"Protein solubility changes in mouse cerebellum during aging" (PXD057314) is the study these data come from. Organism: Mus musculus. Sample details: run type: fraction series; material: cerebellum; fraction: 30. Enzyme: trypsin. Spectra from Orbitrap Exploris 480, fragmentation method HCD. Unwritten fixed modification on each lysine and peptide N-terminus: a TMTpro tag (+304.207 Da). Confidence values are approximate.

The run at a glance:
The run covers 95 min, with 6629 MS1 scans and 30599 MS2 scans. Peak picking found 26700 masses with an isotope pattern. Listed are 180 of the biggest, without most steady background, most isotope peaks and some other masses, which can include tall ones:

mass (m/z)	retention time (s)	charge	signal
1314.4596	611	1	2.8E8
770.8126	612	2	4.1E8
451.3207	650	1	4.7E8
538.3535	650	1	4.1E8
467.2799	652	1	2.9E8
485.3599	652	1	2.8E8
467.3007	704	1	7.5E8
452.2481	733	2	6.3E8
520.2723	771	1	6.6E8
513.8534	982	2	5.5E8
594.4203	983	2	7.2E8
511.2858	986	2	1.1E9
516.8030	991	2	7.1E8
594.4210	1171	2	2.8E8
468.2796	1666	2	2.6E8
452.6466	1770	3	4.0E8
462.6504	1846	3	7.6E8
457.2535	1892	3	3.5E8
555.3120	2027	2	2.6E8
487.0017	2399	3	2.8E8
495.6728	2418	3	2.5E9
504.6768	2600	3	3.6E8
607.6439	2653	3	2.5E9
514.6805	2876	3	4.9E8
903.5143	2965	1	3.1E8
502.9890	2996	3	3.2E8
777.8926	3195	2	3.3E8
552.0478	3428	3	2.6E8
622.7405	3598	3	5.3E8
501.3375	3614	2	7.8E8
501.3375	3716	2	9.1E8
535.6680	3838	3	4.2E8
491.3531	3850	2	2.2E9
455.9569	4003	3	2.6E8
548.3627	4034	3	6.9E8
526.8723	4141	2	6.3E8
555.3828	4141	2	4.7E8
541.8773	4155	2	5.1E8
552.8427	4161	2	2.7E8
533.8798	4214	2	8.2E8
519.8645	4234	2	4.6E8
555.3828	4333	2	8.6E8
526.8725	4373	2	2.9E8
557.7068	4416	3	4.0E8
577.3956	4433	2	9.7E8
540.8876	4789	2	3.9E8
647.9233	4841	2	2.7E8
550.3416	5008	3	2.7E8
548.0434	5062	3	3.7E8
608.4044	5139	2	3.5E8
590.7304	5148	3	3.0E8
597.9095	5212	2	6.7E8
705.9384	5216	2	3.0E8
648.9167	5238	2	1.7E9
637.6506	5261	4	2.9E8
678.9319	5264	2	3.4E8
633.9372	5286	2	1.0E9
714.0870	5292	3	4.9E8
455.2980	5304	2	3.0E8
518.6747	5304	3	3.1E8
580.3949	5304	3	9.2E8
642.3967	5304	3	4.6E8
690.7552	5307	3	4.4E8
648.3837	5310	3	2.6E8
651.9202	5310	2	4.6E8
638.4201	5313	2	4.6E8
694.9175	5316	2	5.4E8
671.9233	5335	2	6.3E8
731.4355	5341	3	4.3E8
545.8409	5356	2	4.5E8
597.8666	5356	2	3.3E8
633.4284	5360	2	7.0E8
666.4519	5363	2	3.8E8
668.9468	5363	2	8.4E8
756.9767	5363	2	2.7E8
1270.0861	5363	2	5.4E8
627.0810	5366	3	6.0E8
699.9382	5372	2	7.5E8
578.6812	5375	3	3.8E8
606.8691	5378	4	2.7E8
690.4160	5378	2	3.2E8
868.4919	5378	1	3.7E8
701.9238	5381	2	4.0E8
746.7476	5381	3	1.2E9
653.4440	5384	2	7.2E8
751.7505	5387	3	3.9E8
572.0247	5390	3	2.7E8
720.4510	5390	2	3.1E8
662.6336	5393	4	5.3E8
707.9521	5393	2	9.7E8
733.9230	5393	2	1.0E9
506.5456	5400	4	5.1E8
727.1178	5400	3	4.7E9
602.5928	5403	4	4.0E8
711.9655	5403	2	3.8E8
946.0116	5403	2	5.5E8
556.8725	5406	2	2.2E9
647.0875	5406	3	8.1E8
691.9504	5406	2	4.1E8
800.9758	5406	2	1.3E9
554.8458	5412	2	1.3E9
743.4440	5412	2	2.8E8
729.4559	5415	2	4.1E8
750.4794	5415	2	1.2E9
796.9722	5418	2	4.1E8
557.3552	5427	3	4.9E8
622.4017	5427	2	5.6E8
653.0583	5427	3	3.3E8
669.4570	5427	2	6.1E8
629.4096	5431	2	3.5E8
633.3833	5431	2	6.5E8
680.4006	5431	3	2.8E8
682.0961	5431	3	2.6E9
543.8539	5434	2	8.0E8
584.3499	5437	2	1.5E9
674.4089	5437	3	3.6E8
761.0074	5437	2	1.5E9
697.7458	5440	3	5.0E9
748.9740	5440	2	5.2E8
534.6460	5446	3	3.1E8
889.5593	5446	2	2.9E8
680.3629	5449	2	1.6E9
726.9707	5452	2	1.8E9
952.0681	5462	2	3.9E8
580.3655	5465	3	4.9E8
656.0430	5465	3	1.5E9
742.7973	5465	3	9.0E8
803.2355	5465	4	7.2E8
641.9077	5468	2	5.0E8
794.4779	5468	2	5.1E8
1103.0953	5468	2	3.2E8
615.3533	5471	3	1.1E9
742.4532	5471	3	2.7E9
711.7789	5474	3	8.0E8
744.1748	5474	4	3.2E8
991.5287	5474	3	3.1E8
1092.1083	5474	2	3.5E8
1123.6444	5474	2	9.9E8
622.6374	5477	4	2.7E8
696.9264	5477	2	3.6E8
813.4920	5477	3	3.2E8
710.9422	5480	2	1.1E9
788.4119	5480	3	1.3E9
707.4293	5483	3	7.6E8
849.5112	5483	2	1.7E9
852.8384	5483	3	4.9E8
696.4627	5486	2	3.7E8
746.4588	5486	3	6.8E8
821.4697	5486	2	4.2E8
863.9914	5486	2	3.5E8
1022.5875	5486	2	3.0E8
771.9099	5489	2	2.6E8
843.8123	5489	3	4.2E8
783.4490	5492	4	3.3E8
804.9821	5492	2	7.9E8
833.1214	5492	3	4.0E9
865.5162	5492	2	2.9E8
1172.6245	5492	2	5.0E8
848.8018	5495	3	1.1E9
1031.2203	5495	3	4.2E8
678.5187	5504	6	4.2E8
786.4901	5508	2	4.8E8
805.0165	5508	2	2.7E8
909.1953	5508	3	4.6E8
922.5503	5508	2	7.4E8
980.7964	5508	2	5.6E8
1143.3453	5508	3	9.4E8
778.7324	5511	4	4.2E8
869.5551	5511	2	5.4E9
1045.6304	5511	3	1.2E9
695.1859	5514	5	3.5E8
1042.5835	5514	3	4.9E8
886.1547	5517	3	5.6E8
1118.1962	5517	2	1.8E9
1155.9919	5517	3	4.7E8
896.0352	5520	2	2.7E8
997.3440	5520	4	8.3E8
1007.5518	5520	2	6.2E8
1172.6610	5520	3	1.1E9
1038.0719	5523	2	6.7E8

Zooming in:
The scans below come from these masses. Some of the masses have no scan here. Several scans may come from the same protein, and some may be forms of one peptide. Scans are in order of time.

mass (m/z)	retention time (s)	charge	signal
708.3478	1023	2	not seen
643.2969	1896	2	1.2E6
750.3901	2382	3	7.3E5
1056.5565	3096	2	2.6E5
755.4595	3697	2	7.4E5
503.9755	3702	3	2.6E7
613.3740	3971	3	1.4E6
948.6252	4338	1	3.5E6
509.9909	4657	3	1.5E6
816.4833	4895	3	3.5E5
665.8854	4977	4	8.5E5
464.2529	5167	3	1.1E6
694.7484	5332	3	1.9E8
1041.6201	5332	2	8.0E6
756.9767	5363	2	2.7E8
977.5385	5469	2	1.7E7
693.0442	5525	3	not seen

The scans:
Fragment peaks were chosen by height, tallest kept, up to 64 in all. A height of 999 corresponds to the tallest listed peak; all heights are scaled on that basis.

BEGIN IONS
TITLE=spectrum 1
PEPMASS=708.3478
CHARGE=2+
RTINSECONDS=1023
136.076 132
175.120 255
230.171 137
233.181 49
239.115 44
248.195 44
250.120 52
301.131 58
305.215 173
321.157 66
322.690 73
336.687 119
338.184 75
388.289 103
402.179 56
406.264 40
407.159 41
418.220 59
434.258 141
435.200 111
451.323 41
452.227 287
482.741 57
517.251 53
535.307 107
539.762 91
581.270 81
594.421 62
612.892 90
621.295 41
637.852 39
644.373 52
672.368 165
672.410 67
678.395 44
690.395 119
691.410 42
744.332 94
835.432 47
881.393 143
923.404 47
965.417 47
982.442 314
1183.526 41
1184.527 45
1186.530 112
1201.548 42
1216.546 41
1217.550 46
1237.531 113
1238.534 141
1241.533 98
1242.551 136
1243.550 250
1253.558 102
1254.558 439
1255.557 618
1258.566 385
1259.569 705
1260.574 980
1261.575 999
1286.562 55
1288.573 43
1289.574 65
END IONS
Best hit: ETHYENYR, probability 99%
Peak labels: y1 +R = 175.12 | y2 +Y = 338.18 | y3 +N = 452.23 | y4 +E = 581.27 | y5 +Y = 744.33 | y6 +H = 881.39 | y7 +T = 982.44 | b1 +E = 434.26 | b2 +T = 535.31 | b3 +H = 672.37 | b4 +Y = 835.43 | b4^2 = 418.22 | b5^2 +E = 482.74 | b6^2 +N = 539.76 | b7^2 +Y = 621.30 | y2-NH3 = 321.16 | y3-NH3 = 435.20 | y7-NH3 = 965.42 | a1 = 406.26 | a3 = 644.37 | int THY = 402.18 | int YEN = 407.16 | imm Y = 136.08 | whole tag = 305.22

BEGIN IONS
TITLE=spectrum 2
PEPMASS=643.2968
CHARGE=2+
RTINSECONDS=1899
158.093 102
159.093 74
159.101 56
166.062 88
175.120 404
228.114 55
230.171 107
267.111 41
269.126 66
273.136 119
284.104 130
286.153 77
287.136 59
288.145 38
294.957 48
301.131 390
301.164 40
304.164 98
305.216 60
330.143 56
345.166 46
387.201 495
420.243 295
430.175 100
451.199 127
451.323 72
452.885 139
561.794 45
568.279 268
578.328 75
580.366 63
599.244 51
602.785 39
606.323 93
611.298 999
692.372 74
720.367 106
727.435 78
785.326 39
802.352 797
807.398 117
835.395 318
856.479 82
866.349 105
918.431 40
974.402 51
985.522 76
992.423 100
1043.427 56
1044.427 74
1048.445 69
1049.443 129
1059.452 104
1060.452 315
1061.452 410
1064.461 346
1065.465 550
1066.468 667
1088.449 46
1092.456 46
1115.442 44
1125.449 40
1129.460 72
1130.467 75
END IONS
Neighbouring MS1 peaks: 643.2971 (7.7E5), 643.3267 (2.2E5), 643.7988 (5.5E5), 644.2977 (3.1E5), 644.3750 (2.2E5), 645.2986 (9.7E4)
Best hit: DWNDM[Oxidation]ER, probability 99%
Peak labels: y1 +R = 175.12 | y2 +E = 304.16 | y3 +M[Oxidation] = 451.20 | y6 +WND = 866.35 | b1 +D = 420.24 | b2 +W = 606.32 | b3 +N = 720.37 | b4 +D = 835.40 | y1-NH3 = 158.09 | y2-H2O = 286.15 | y2-NH3 = 287.14 | y3-CH4SO = 387.20 | y6-CH4SO = 802.35 | b5-CH4SO = 918.43 | a2 = 578.33 | a3 = 692.37 | a4 = 807.40 | precursor-CH4SO^2 = 611.30 | imm W = 159.09 | whole tag = 305.22

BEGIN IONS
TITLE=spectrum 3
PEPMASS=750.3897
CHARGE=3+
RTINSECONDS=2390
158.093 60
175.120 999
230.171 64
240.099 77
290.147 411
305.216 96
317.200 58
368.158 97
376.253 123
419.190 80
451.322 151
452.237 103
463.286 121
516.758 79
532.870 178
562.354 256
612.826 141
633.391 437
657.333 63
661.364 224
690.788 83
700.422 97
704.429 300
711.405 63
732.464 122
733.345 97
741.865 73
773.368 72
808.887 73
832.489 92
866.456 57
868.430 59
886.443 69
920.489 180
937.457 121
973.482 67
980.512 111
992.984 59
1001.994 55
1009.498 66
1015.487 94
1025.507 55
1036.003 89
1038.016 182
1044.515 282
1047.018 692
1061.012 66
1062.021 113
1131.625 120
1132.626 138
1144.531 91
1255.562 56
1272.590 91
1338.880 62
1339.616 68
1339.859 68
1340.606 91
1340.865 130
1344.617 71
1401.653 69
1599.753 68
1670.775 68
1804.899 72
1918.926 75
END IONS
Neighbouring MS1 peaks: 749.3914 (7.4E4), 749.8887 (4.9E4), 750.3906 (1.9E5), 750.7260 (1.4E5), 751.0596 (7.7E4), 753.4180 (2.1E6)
Best hit: ASVAAQQQEETQRVEDR, probability 99%
Peak labels: y1 +R = 175.12 | y2 +D = 290.15 | y3 +E = 419.19 | y7^2 = 452.24 | y8^2 +E = 516.76 | y12^2 = 773.37 | y13^2 +A = 808.89 | y16^2 +SVA = 937.46 | b1 +A = 376.25 | b2 +S = 463.29 | b3 +V = 562.35 | b4 +A = 633.39 | b5 +A = 704.43 | b6 +Q = 832.49 | b13^2 = 866.46 | b15^2 +VE = 980.51 | b16^2 +D = 1038.02 | y1-NH3 = 158.09 | y5-NH3 = 657.33 | y7-NH3 = 886.44 | y8-NH3 = 1015.49 | y9-NH3 = 1144.53 | y10-NH3 = 1272.59 | y13-NH3 = 1599.75 | y14-NH3 = 1670.78 | whole tag = 305.22

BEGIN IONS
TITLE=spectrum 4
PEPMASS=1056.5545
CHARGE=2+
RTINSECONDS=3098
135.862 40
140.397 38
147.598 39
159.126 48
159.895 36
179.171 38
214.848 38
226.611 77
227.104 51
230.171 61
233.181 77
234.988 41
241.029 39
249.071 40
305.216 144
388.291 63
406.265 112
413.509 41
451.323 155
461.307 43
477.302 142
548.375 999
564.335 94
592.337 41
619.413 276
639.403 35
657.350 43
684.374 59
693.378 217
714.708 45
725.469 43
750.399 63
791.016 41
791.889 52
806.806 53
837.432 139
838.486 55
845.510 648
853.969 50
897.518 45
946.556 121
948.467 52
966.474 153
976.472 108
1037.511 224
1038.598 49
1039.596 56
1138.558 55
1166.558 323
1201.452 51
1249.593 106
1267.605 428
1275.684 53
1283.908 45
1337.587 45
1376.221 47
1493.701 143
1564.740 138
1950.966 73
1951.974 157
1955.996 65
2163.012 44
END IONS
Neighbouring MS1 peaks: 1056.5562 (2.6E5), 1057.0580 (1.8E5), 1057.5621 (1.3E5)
Best hit: TASEGSEAETPEAPK, probability 99%
Peak labels: y1 +K = 451.32 | y2 +P = 548.38 | y3 +A = 619.41 | y5 +PE = 845.51 | y6 +T = 946.56 | y9 +EAE = 1275.68 | b1 +T = 406.27 | b2 +A = 477.30 | b3 +S = 564.34 | b4 +E = 693.38 | b5 +G = 750.40 | b6 +S = 837.43 | b7 +E = 966.47 | b8 +A = 1037.51 | b9 +E = 1166.56 | b10 +T = 1267.61 | b12 +PE = 1493.70 | b13 +A = 1564.74 | b7-H2O = 948.47 | b10-H2O = 1249.59 | a9 = 1138.56 | int PE = 227.10 | whole tag = 305.22

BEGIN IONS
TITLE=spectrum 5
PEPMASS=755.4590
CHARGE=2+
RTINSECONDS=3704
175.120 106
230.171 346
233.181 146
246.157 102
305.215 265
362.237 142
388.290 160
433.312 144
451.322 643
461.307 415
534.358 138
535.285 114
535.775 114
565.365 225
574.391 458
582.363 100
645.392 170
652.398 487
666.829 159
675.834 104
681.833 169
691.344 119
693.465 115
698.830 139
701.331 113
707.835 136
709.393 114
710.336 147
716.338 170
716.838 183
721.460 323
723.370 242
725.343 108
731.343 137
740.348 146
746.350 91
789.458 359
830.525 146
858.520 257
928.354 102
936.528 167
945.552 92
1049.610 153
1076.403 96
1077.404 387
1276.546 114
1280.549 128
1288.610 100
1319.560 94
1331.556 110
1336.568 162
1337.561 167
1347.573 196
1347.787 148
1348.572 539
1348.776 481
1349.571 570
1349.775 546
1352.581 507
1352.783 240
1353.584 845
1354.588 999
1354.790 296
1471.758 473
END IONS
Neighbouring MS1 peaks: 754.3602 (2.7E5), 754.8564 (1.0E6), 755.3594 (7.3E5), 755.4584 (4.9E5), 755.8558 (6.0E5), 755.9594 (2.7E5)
Best hit: GVLFHSGGK, probability 99%
Peak labels: y1 +K = 451.32 | y3 +GG = 565.37 | y4 +S = 652.40 | y5 +H = 789.46 | y6 +F = 936.53 | y7 +L = 1049.61 | b1 +G = 362.24 | b2 +V = 461.31 | b3 +L = 574.39 | b4 +F = 721.46 | b5 +H = 858.52 | b6 +S = 945.55 | a2 = 433.31 | a4 = 693.47 | a5 = 830.53 | whole tag = 305.22

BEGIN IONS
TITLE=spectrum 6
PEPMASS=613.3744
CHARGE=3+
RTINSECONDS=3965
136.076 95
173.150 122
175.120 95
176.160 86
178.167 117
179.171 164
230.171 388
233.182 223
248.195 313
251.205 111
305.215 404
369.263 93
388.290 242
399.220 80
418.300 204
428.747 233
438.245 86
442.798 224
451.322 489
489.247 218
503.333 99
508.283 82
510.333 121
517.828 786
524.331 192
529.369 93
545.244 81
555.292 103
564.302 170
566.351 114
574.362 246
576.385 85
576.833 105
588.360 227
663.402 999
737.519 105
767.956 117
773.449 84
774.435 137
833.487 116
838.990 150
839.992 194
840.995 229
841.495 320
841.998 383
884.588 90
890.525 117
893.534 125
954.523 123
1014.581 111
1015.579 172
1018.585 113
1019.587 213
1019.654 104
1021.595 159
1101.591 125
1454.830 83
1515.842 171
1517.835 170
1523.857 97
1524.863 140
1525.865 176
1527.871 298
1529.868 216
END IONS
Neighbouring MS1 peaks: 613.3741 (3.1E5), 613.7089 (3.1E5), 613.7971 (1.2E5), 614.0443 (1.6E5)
Best hit: KFYQPDK, probability 99%
Peak labels: y1 +K = 451.32 | y2 +D = 566.35 | y3 +P = 663.40 | y5 +YQ = 954.52 | y6 +F = 1101.59 | b1 +K = 737.52 | b1^2 = 369.26 | b2 +F = 884.59 | b2^2 = 442.80 | b3^2 +Y = 524.33 | b4^2 +Q = 588.36 | y4-H2O = 773.45 | y4-NH3 = 774.44 | a3 = 1019.65 | imm Y = 136.08 | whole tag = 305.22

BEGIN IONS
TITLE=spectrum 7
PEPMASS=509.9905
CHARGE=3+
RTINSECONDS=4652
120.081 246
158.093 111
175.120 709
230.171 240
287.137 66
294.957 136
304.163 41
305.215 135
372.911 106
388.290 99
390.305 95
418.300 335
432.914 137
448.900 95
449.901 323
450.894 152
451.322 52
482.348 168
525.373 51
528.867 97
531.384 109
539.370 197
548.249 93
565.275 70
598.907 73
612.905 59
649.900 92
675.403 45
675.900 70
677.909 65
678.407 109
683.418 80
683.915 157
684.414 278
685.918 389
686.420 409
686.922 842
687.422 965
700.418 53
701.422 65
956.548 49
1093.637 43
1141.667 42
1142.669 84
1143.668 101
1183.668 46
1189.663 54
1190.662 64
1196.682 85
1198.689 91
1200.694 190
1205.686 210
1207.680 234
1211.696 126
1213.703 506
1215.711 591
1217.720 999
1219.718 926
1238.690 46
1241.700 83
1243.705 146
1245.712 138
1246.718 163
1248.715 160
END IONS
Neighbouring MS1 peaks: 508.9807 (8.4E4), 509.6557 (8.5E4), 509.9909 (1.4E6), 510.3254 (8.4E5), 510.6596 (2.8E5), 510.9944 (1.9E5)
Best hit: IIKNFER, probability 99%
Peak labels: y1 +R = 175.12 | y2 +E = 304.16 | y4 +NF = 565.28 | b1 +I = 418.30 | b2 +I = 531.38 | b3^2 +K = 482.35 | b4^2 +N = 539.37 | b5^2 +F = 612.91 | y1-NH3 = 158.09 | y2-NH3 = 287.14 | y4-NH3 = 548.25 | y6-NH3 = 1093.64 | a1 = 390.31 | imm F = 120.08 | whole tag = 305.22

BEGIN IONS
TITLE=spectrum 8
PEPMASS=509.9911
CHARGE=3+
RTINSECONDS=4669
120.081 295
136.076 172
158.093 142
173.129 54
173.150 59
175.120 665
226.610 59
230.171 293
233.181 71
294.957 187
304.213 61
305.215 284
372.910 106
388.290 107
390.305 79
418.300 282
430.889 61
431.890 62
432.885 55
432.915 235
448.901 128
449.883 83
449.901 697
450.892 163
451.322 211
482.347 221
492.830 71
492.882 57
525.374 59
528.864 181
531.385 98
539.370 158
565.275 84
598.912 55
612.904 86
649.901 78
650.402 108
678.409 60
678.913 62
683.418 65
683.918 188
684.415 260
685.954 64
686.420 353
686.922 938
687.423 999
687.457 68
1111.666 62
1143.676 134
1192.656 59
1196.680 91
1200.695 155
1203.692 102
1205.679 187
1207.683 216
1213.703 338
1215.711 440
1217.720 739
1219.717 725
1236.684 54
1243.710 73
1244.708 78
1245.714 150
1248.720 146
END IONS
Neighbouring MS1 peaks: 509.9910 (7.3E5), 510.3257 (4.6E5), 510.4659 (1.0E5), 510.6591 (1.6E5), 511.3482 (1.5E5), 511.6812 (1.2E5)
The same precursor as scan 7 and at about the same time. The peaks in common include scan 7's b1, b2, b3^2, b4^2, b5^2, y1 and y4.
Best hit: IIKNFER, probability 98%
Peak labels: y1 +R = 175.12 | y4 +NFE = 565.28 | b1 +I = 418.30 | b2 +I = 531.39 | b3^2 +K = 482.35 | b4^2 +N = 539.37 | b5^2 +F = 612.90 | y1-NH3 = 158.09 | a1 = 390.31 | imm F = 120.08 | whole tag = 305.22

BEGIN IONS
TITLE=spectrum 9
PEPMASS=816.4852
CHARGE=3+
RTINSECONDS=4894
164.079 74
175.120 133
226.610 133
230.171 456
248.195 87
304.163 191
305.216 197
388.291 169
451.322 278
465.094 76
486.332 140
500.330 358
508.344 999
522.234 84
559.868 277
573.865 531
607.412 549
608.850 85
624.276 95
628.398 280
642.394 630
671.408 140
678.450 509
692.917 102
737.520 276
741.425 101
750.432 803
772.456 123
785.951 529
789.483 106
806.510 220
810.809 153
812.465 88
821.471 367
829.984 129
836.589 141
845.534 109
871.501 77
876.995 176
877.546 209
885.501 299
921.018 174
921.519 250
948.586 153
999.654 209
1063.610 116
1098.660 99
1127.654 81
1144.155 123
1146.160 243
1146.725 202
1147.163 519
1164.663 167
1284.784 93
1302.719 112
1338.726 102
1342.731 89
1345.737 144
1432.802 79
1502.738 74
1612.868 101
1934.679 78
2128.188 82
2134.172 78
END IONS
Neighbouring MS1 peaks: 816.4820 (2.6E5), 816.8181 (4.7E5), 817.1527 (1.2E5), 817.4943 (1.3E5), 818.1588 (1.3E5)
Best hit: KVYFHTDAAQAVGK, probability 99%
Peak labels: y1 +K = 451.32 | y2 +G = 508.34 | y3 +V = 607.41 | y4 +A = 678.45 | y5 +Q = 806.51 | y6 +A = 877.55 | y7 +A = 948.59 | y8 +D = 1063.61 | y9 +T = 1164.66 | b1 +K = 737.52 | b2 +V = 836.59 | b3 +Y = 999.65 | b3^2 = 500.33 | b4 +F = 1146.73 | b4^2 = 573.87 | b5^2 +H = 642.39 | b6^2 +T = 692.92 | b7^2 +D = 750.43 | b8^2 +A = 785.95 | b9^2 +A = 821.47 | b10^2 +Q = 885.50 | b11^2 +A = 921.02 | y5-NH3 = 789.48 | b7-H2O^2 = 741.43 | b9-H2O^2 = 812.47 | precursor-NH3^3 = 810.81 | whole tag = 305.22 | b11^2 M+1 = 921.52

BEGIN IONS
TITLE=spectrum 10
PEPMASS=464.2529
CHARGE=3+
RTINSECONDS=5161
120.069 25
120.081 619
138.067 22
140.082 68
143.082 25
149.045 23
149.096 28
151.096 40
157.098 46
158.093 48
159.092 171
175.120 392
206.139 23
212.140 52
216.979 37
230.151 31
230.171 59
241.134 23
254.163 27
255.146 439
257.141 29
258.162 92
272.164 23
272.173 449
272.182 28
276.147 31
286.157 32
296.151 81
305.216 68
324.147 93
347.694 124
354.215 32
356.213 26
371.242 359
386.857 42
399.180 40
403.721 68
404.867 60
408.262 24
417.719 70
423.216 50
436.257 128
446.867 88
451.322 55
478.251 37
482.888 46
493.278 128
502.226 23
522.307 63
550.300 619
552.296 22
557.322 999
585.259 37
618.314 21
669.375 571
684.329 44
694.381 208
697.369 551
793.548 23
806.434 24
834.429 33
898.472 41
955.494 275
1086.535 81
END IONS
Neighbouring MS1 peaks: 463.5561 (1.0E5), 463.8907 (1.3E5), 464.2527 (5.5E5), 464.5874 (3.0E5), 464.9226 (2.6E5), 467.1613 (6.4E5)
Best hit: MGGFHWVPR, probability 99%
Peak labels: y1 +R = 175.12 | y2 +P = 272.17 | y3 +V = 371.24 | y4 +W = 557.32 | y5 +H = 694.38 | y5^2 = 347.69 | y7 +GF = 898.47 | y8 +G = 955.49 | y8^2 = 478.25 | b1 +M = 436.26 | b2 +G = 493.28 | b3 +G = 550.30 | b4 +F = 697.37 | b5 +H = 834.43 | b5^2 = 417.72 | y1-NH3 = 158.09 | y2-H2O = 254.16 | y2-NH3 = 255.15 | y3-NH3 = 354.22 | a1 = 408.26 | a3 = 522.31 | a4 = 669.38 | a5 = 806.43 | int WV-CO = 258.16 | int WV = 286.16 | int HW-CO = 296.15 | int HW = 324.15 | int GGFH = 399.18 | int HWV = 423.22 | imm F = 120.08 | imm W = 159.09 | whole tag = 305.22

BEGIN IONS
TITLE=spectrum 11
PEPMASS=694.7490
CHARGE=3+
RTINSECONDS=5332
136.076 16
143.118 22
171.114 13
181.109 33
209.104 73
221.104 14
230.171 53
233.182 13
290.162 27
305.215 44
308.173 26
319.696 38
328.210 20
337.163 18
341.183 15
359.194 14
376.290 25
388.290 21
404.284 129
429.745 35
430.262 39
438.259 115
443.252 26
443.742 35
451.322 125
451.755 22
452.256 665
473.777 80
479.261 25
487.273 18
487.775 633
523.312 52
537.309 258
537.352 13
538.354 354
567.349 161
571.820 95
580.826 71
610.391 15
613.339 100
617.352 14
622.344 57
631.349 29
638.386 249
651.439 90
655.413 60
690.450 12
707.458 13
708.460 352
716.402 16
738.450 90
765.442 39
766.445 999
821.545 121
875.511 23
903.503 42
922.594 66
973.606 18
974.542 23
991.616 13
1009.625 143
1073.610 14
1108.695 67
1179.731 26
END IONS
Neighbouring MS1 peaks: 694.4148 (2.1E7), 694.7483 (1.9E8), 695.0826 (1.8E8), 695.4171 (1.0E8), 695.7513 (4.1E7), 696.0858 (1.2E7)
Best hit: VYAQHAVSTLGISK, probability 99%
Peak labels: y1 +K = 451.32 | y2 +S = 538.35 | y3 +I = 651.44 | y4 +G = 708.46 | y5 +L = 821.55 | y6 +T = 922.59 | y7 +S = 1009.63 | y8 +V = 1108.70 | y9 +A = 1179.73 | b1 +V = 404.28 | b2 +Y = 567.35 | b3 +A = 638.39 | b4 +Q = 766.45 | b5 +H = 903.50 | b5^2 = 452.26 | b6 +A = 974.54 | b6^2 = 487.78 | b7 +V = 1073.61 | b7^2 = 537.31 | b8^2 +S = 580.83 | b9^2 +T = 631.35 | b11^2 +LG = 716.40 | y4-H2O = 690.45 | y7-H2O = 991.62 | b5-H2O^2 = 443.25 | b5-NH3^2 = 443.74 | b6-NH3^2 = 479.26 | b8-H2O^2 = 571.82 | b9-H2O^2 = 622.34 | a1 = 376.29 | a3 = 610.39 | a4 = 738.45 | a5 = 875.51 | int AV-CO = 143.12 | int AV = 171.11 | int HA-CO = 181.11 | int HA = 209.10 | int HAV = 308.17 | int AQH = 337.16 | int AVST = 359.19 | imm Y = 136.08 | whole tag = 305.22

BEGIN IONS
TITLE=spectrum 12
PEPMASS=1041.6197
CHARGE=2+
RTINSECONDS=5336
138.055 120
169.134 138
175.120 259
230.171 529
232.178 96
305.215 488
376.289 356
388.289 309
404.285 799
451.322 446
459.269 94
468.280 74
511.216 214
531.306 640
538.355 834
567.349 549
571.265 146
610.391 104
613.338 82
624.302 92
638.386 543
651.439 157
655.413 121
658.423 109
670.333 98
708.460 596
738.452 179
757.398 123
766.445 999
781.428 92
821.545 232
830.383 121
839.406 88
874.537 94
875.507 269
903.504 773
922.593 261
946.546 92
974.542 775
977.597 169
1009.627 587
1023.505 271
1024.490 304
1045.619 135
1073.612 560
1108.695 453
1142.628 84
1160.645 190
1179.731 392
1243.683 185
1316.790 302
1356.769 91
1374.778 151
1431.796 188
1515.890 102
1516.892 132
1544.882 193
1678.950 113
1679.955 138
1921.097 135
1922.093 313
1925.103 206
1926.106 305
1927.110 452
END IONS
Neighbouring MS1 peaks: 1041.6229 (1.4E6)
The same neutral mass as scan 11, in a different charge state and at about the same time. Shared peaks include that scan's y2, y3, y4, y5, y6, y7, y8 and y9.
Best hit: VYAQHAVSTLGISK, probability 99%
Peak labels: y1 +K = 451.32 | y2 +S = 538.36 | y3 +I = 651.44 | y4 +G = 708.46 | y5 +L = 821.55 | y6 +T = 922.59 | y7 +S = 1009.63 | y8 +V = 1108.70 | y9 +A = 1179.73 | y10 +H = 1316.79 | y12 +AQ = 1515.89 | y13 +Y = 1678.95 | b1 +V = 404.29 | b2 +Y = 567.35 | b3 +A = 638.39 | b4 +Q = 766.45 | b5 +H = 903.50 | b6 +A = 974.54 | b7 +V = 1073.61 | b8 +S = 1160.65 | b10 +TL = 1374.78 | b11 +G = 1431.80 | b12 +I = 1544.88 | b8-H2O = 1142.63 | b9-H2O = 1243.68 | b10-H2O = 1356.77 | a1 = 376.29 | a3 = 610.39 | a4 = 738.45 | a5 = 875.51 | a6 = 946.55 | a7 = 1045.62 | a12 = 1516.89 | whole tag = 305.22 | y13 M+1 = 1679.96

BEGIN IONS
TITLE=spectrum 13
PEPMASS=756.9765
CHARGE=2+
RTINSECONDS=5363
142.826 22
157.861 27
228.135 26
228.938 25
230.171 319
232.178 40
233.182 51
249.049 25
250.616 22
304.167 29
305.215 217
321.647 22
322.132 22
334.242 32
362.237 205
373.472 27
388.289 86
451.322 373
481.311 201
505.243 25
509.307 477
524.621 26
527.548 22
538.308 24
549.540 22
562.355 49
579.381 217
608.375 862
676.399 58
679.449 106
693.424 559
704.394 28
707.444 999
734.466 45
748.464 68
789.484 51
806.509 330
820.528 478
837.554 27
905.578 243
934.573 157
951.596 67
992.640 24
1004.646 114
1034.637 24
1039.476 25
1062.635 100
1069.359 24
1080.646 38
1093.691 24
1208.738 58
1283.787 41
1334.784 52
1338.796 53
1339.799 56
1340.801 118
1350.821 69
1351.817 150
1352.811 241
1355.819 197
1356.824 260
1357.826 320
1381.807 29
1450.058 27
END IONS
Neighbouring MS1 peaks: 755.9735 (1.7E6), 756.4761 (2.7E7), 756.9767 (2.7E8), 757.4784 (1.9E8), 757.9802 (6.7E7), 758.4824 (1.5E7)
Best hit: GFVVINQK, probability 99%
Peak labels: y1 +K = 451.32 | y2 +Q = 579.38 | y3 +N = 693.42 | y4 +I = 806.51 | y5 +V = 905.58 | y6 +V = 1004.65 | b1 +G = 362.24 | b2 +F = 509.31 | b3 +V = 608.38 | b4 +V = 707.44 | b5 +I = 820.53 | b6 +N = 934.57 | b7 +Q = 1062.64 | y2-NH3 = 562.36 | y3-NH3 = 676.40 | y4-NH3 = 789.48 | a1 = 334.24 | a2 = 481.31 | a4 = 679.45 | a7 = 1034.64 | precursor-NH3^2 = 748.46 | int IN = 228.14 | whole tag = 305.22

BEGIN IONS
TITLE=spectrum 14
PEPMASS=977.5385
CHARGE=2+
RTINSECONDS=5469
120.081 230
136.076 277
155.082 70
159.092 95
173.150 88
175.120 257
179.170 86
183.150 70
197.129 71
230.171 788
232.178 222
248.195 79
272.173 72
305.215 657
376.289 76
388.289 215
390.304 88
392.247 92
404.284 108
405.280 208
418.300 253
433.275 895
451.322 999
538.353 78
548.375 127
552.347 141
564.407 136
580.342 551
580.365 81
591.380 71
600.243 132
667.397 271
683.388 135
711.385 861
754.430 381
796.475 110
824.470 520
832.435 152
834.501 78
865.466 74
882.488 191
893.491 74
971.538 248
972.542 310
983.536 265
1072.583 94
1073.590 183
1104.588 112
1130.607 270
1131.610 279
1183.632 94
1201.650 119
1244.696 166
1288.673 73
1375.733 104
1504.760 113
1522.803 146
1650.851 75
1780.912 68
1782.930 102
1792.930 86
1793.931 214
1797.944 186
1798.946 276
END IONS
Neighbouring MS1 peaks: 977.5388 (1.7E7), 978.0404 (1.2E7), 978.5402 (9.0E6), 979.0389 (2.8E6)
Best hit: QFMIFTQSSEK, probability 99%
Peak labels: y1 +K = 451.32 | y2 +E = 580.37 | y3 +S = 667.40 | y4 +S = 754.43 | y5 +Q = 882.49 | y6 +T = 983.54 | y7 +F = 1130.61 | b1 +Q = 433.28 | b2 +F = 580.34 | b3 +M = 711.39 | b4 +I = 824.47 | b5 +F = 971.54 | b6 +T = 1072.58 | y5-NH3 = 865.47 | a1 = 405.28 | a2 = 552.35 | a3 = 683.39 | a4 = 796.48 | imm F = 120.08 | whole tag = 305.22 | y7 M+1 = 1131.61

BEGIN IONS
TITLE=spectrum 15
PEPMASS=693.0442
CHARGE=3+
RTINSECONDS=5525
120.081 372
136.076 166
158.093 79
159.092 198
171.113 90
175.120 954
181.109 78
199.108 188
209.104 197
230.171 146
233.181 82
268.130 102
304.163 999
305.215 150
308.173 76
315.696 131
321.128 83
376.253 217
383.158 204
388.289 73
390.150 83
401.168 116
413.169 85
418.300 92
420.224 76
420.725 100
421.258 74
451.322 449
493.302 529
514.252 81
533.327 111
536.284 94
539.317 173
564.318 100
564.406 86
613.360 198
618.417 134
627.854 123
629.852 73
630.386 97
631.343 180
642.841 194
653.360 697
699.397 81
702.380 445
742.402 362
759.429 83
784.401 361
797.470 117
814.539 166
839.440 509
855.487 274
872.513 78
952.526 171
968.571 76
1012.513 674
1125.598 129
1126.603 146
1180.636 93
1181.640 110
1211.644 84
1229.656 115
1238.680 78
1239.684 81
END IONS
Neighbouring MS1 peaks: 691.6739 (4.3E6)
Best hit: AYNMLDIIHAVIDER, probability 99%
Peak labels: y1 +R = 175.12 | y2 +E = 304.16 | y5 +VID = 631.34 | y6 +A = 702.38 | y7 +H = 839.44 | y7^2 = 420.22 | y8 +I = 952.53 | y10 +DI = 1180.64 | b1 +A = 376.25 | b2 +Y = 539.32 | b3 +N = 653.36 | b4 +M = 784.40 | b6 +LD = 1012.51 | b7 +I = 1125.60 | b8 +I = 1238.68 | y1-NH3 = 158.09 | int AV = 171.11 | int HA-CO = 181.11 | int HA = 209.10 | int HAV = 308.17 | int IHAV = 421.26 | imm Y = 136.08 | whole tag = 305.22 | b7 M+1 = 1126.60 | y10 M+1 = 1181.64 | b8 M+1 = 1239.68

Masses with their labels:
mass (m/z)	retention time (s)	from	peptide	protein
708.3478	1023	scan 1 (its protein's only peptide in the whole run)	ETHYENYR	Septin4 (rests on one peptide)
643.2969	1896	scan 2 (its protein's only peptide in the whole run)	DWNDM[Oxidation]ER	Actr1a (or a close relative) (rests on one peptide)
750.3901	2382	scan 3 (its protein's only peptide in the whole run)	ASVAAQQQEETQRVEDR	Znf598 (rests on one peptide)
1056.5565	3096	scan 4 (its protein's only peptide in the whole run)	TASEGSEAETPEAPK	Larp7 (rests on one peptide)
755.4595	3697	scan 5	GVLFHSGGK	Pafah1b1
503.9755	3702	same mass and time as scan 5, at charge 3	GVLFHSGGK	Pafah1b1
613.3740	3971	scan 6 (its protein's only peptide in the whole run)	KFYQPDK	Pla2g7 (rests on one peptide)
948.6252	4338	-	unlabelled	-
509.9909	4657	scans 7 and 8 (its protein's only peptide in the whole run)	IIKNFER	Me1 (rests on one peptide)
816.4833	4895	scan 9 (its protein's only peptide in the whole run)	KVYFHTDAAQAVGK	Nfs1 (rests on one peptide)
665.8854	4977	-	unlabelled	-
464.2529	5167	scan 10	MGGFHWVPR	Tceal5 (or a close relative)
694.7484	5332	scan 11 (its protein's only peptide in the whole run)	VYAQHAVSTLGISK	Hsdl1 (rests on one peptide)
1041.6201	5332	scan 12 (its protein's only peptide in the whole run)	VYAQHAVSTLGISK	Hsdl1 (rests on one peptide)
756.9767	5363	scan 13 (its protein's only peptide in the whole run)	GFVVINQK	Cct6a (or a close relative) (rests on one peptide)
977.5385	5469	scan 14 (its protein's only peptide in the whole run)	QFMIFTQSSEK	Dcun1d1 (rests on one peptide)
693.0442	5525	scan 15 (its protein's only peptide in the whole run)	AYNMLDIIHAVIDER	Pccb (rests on one peptide)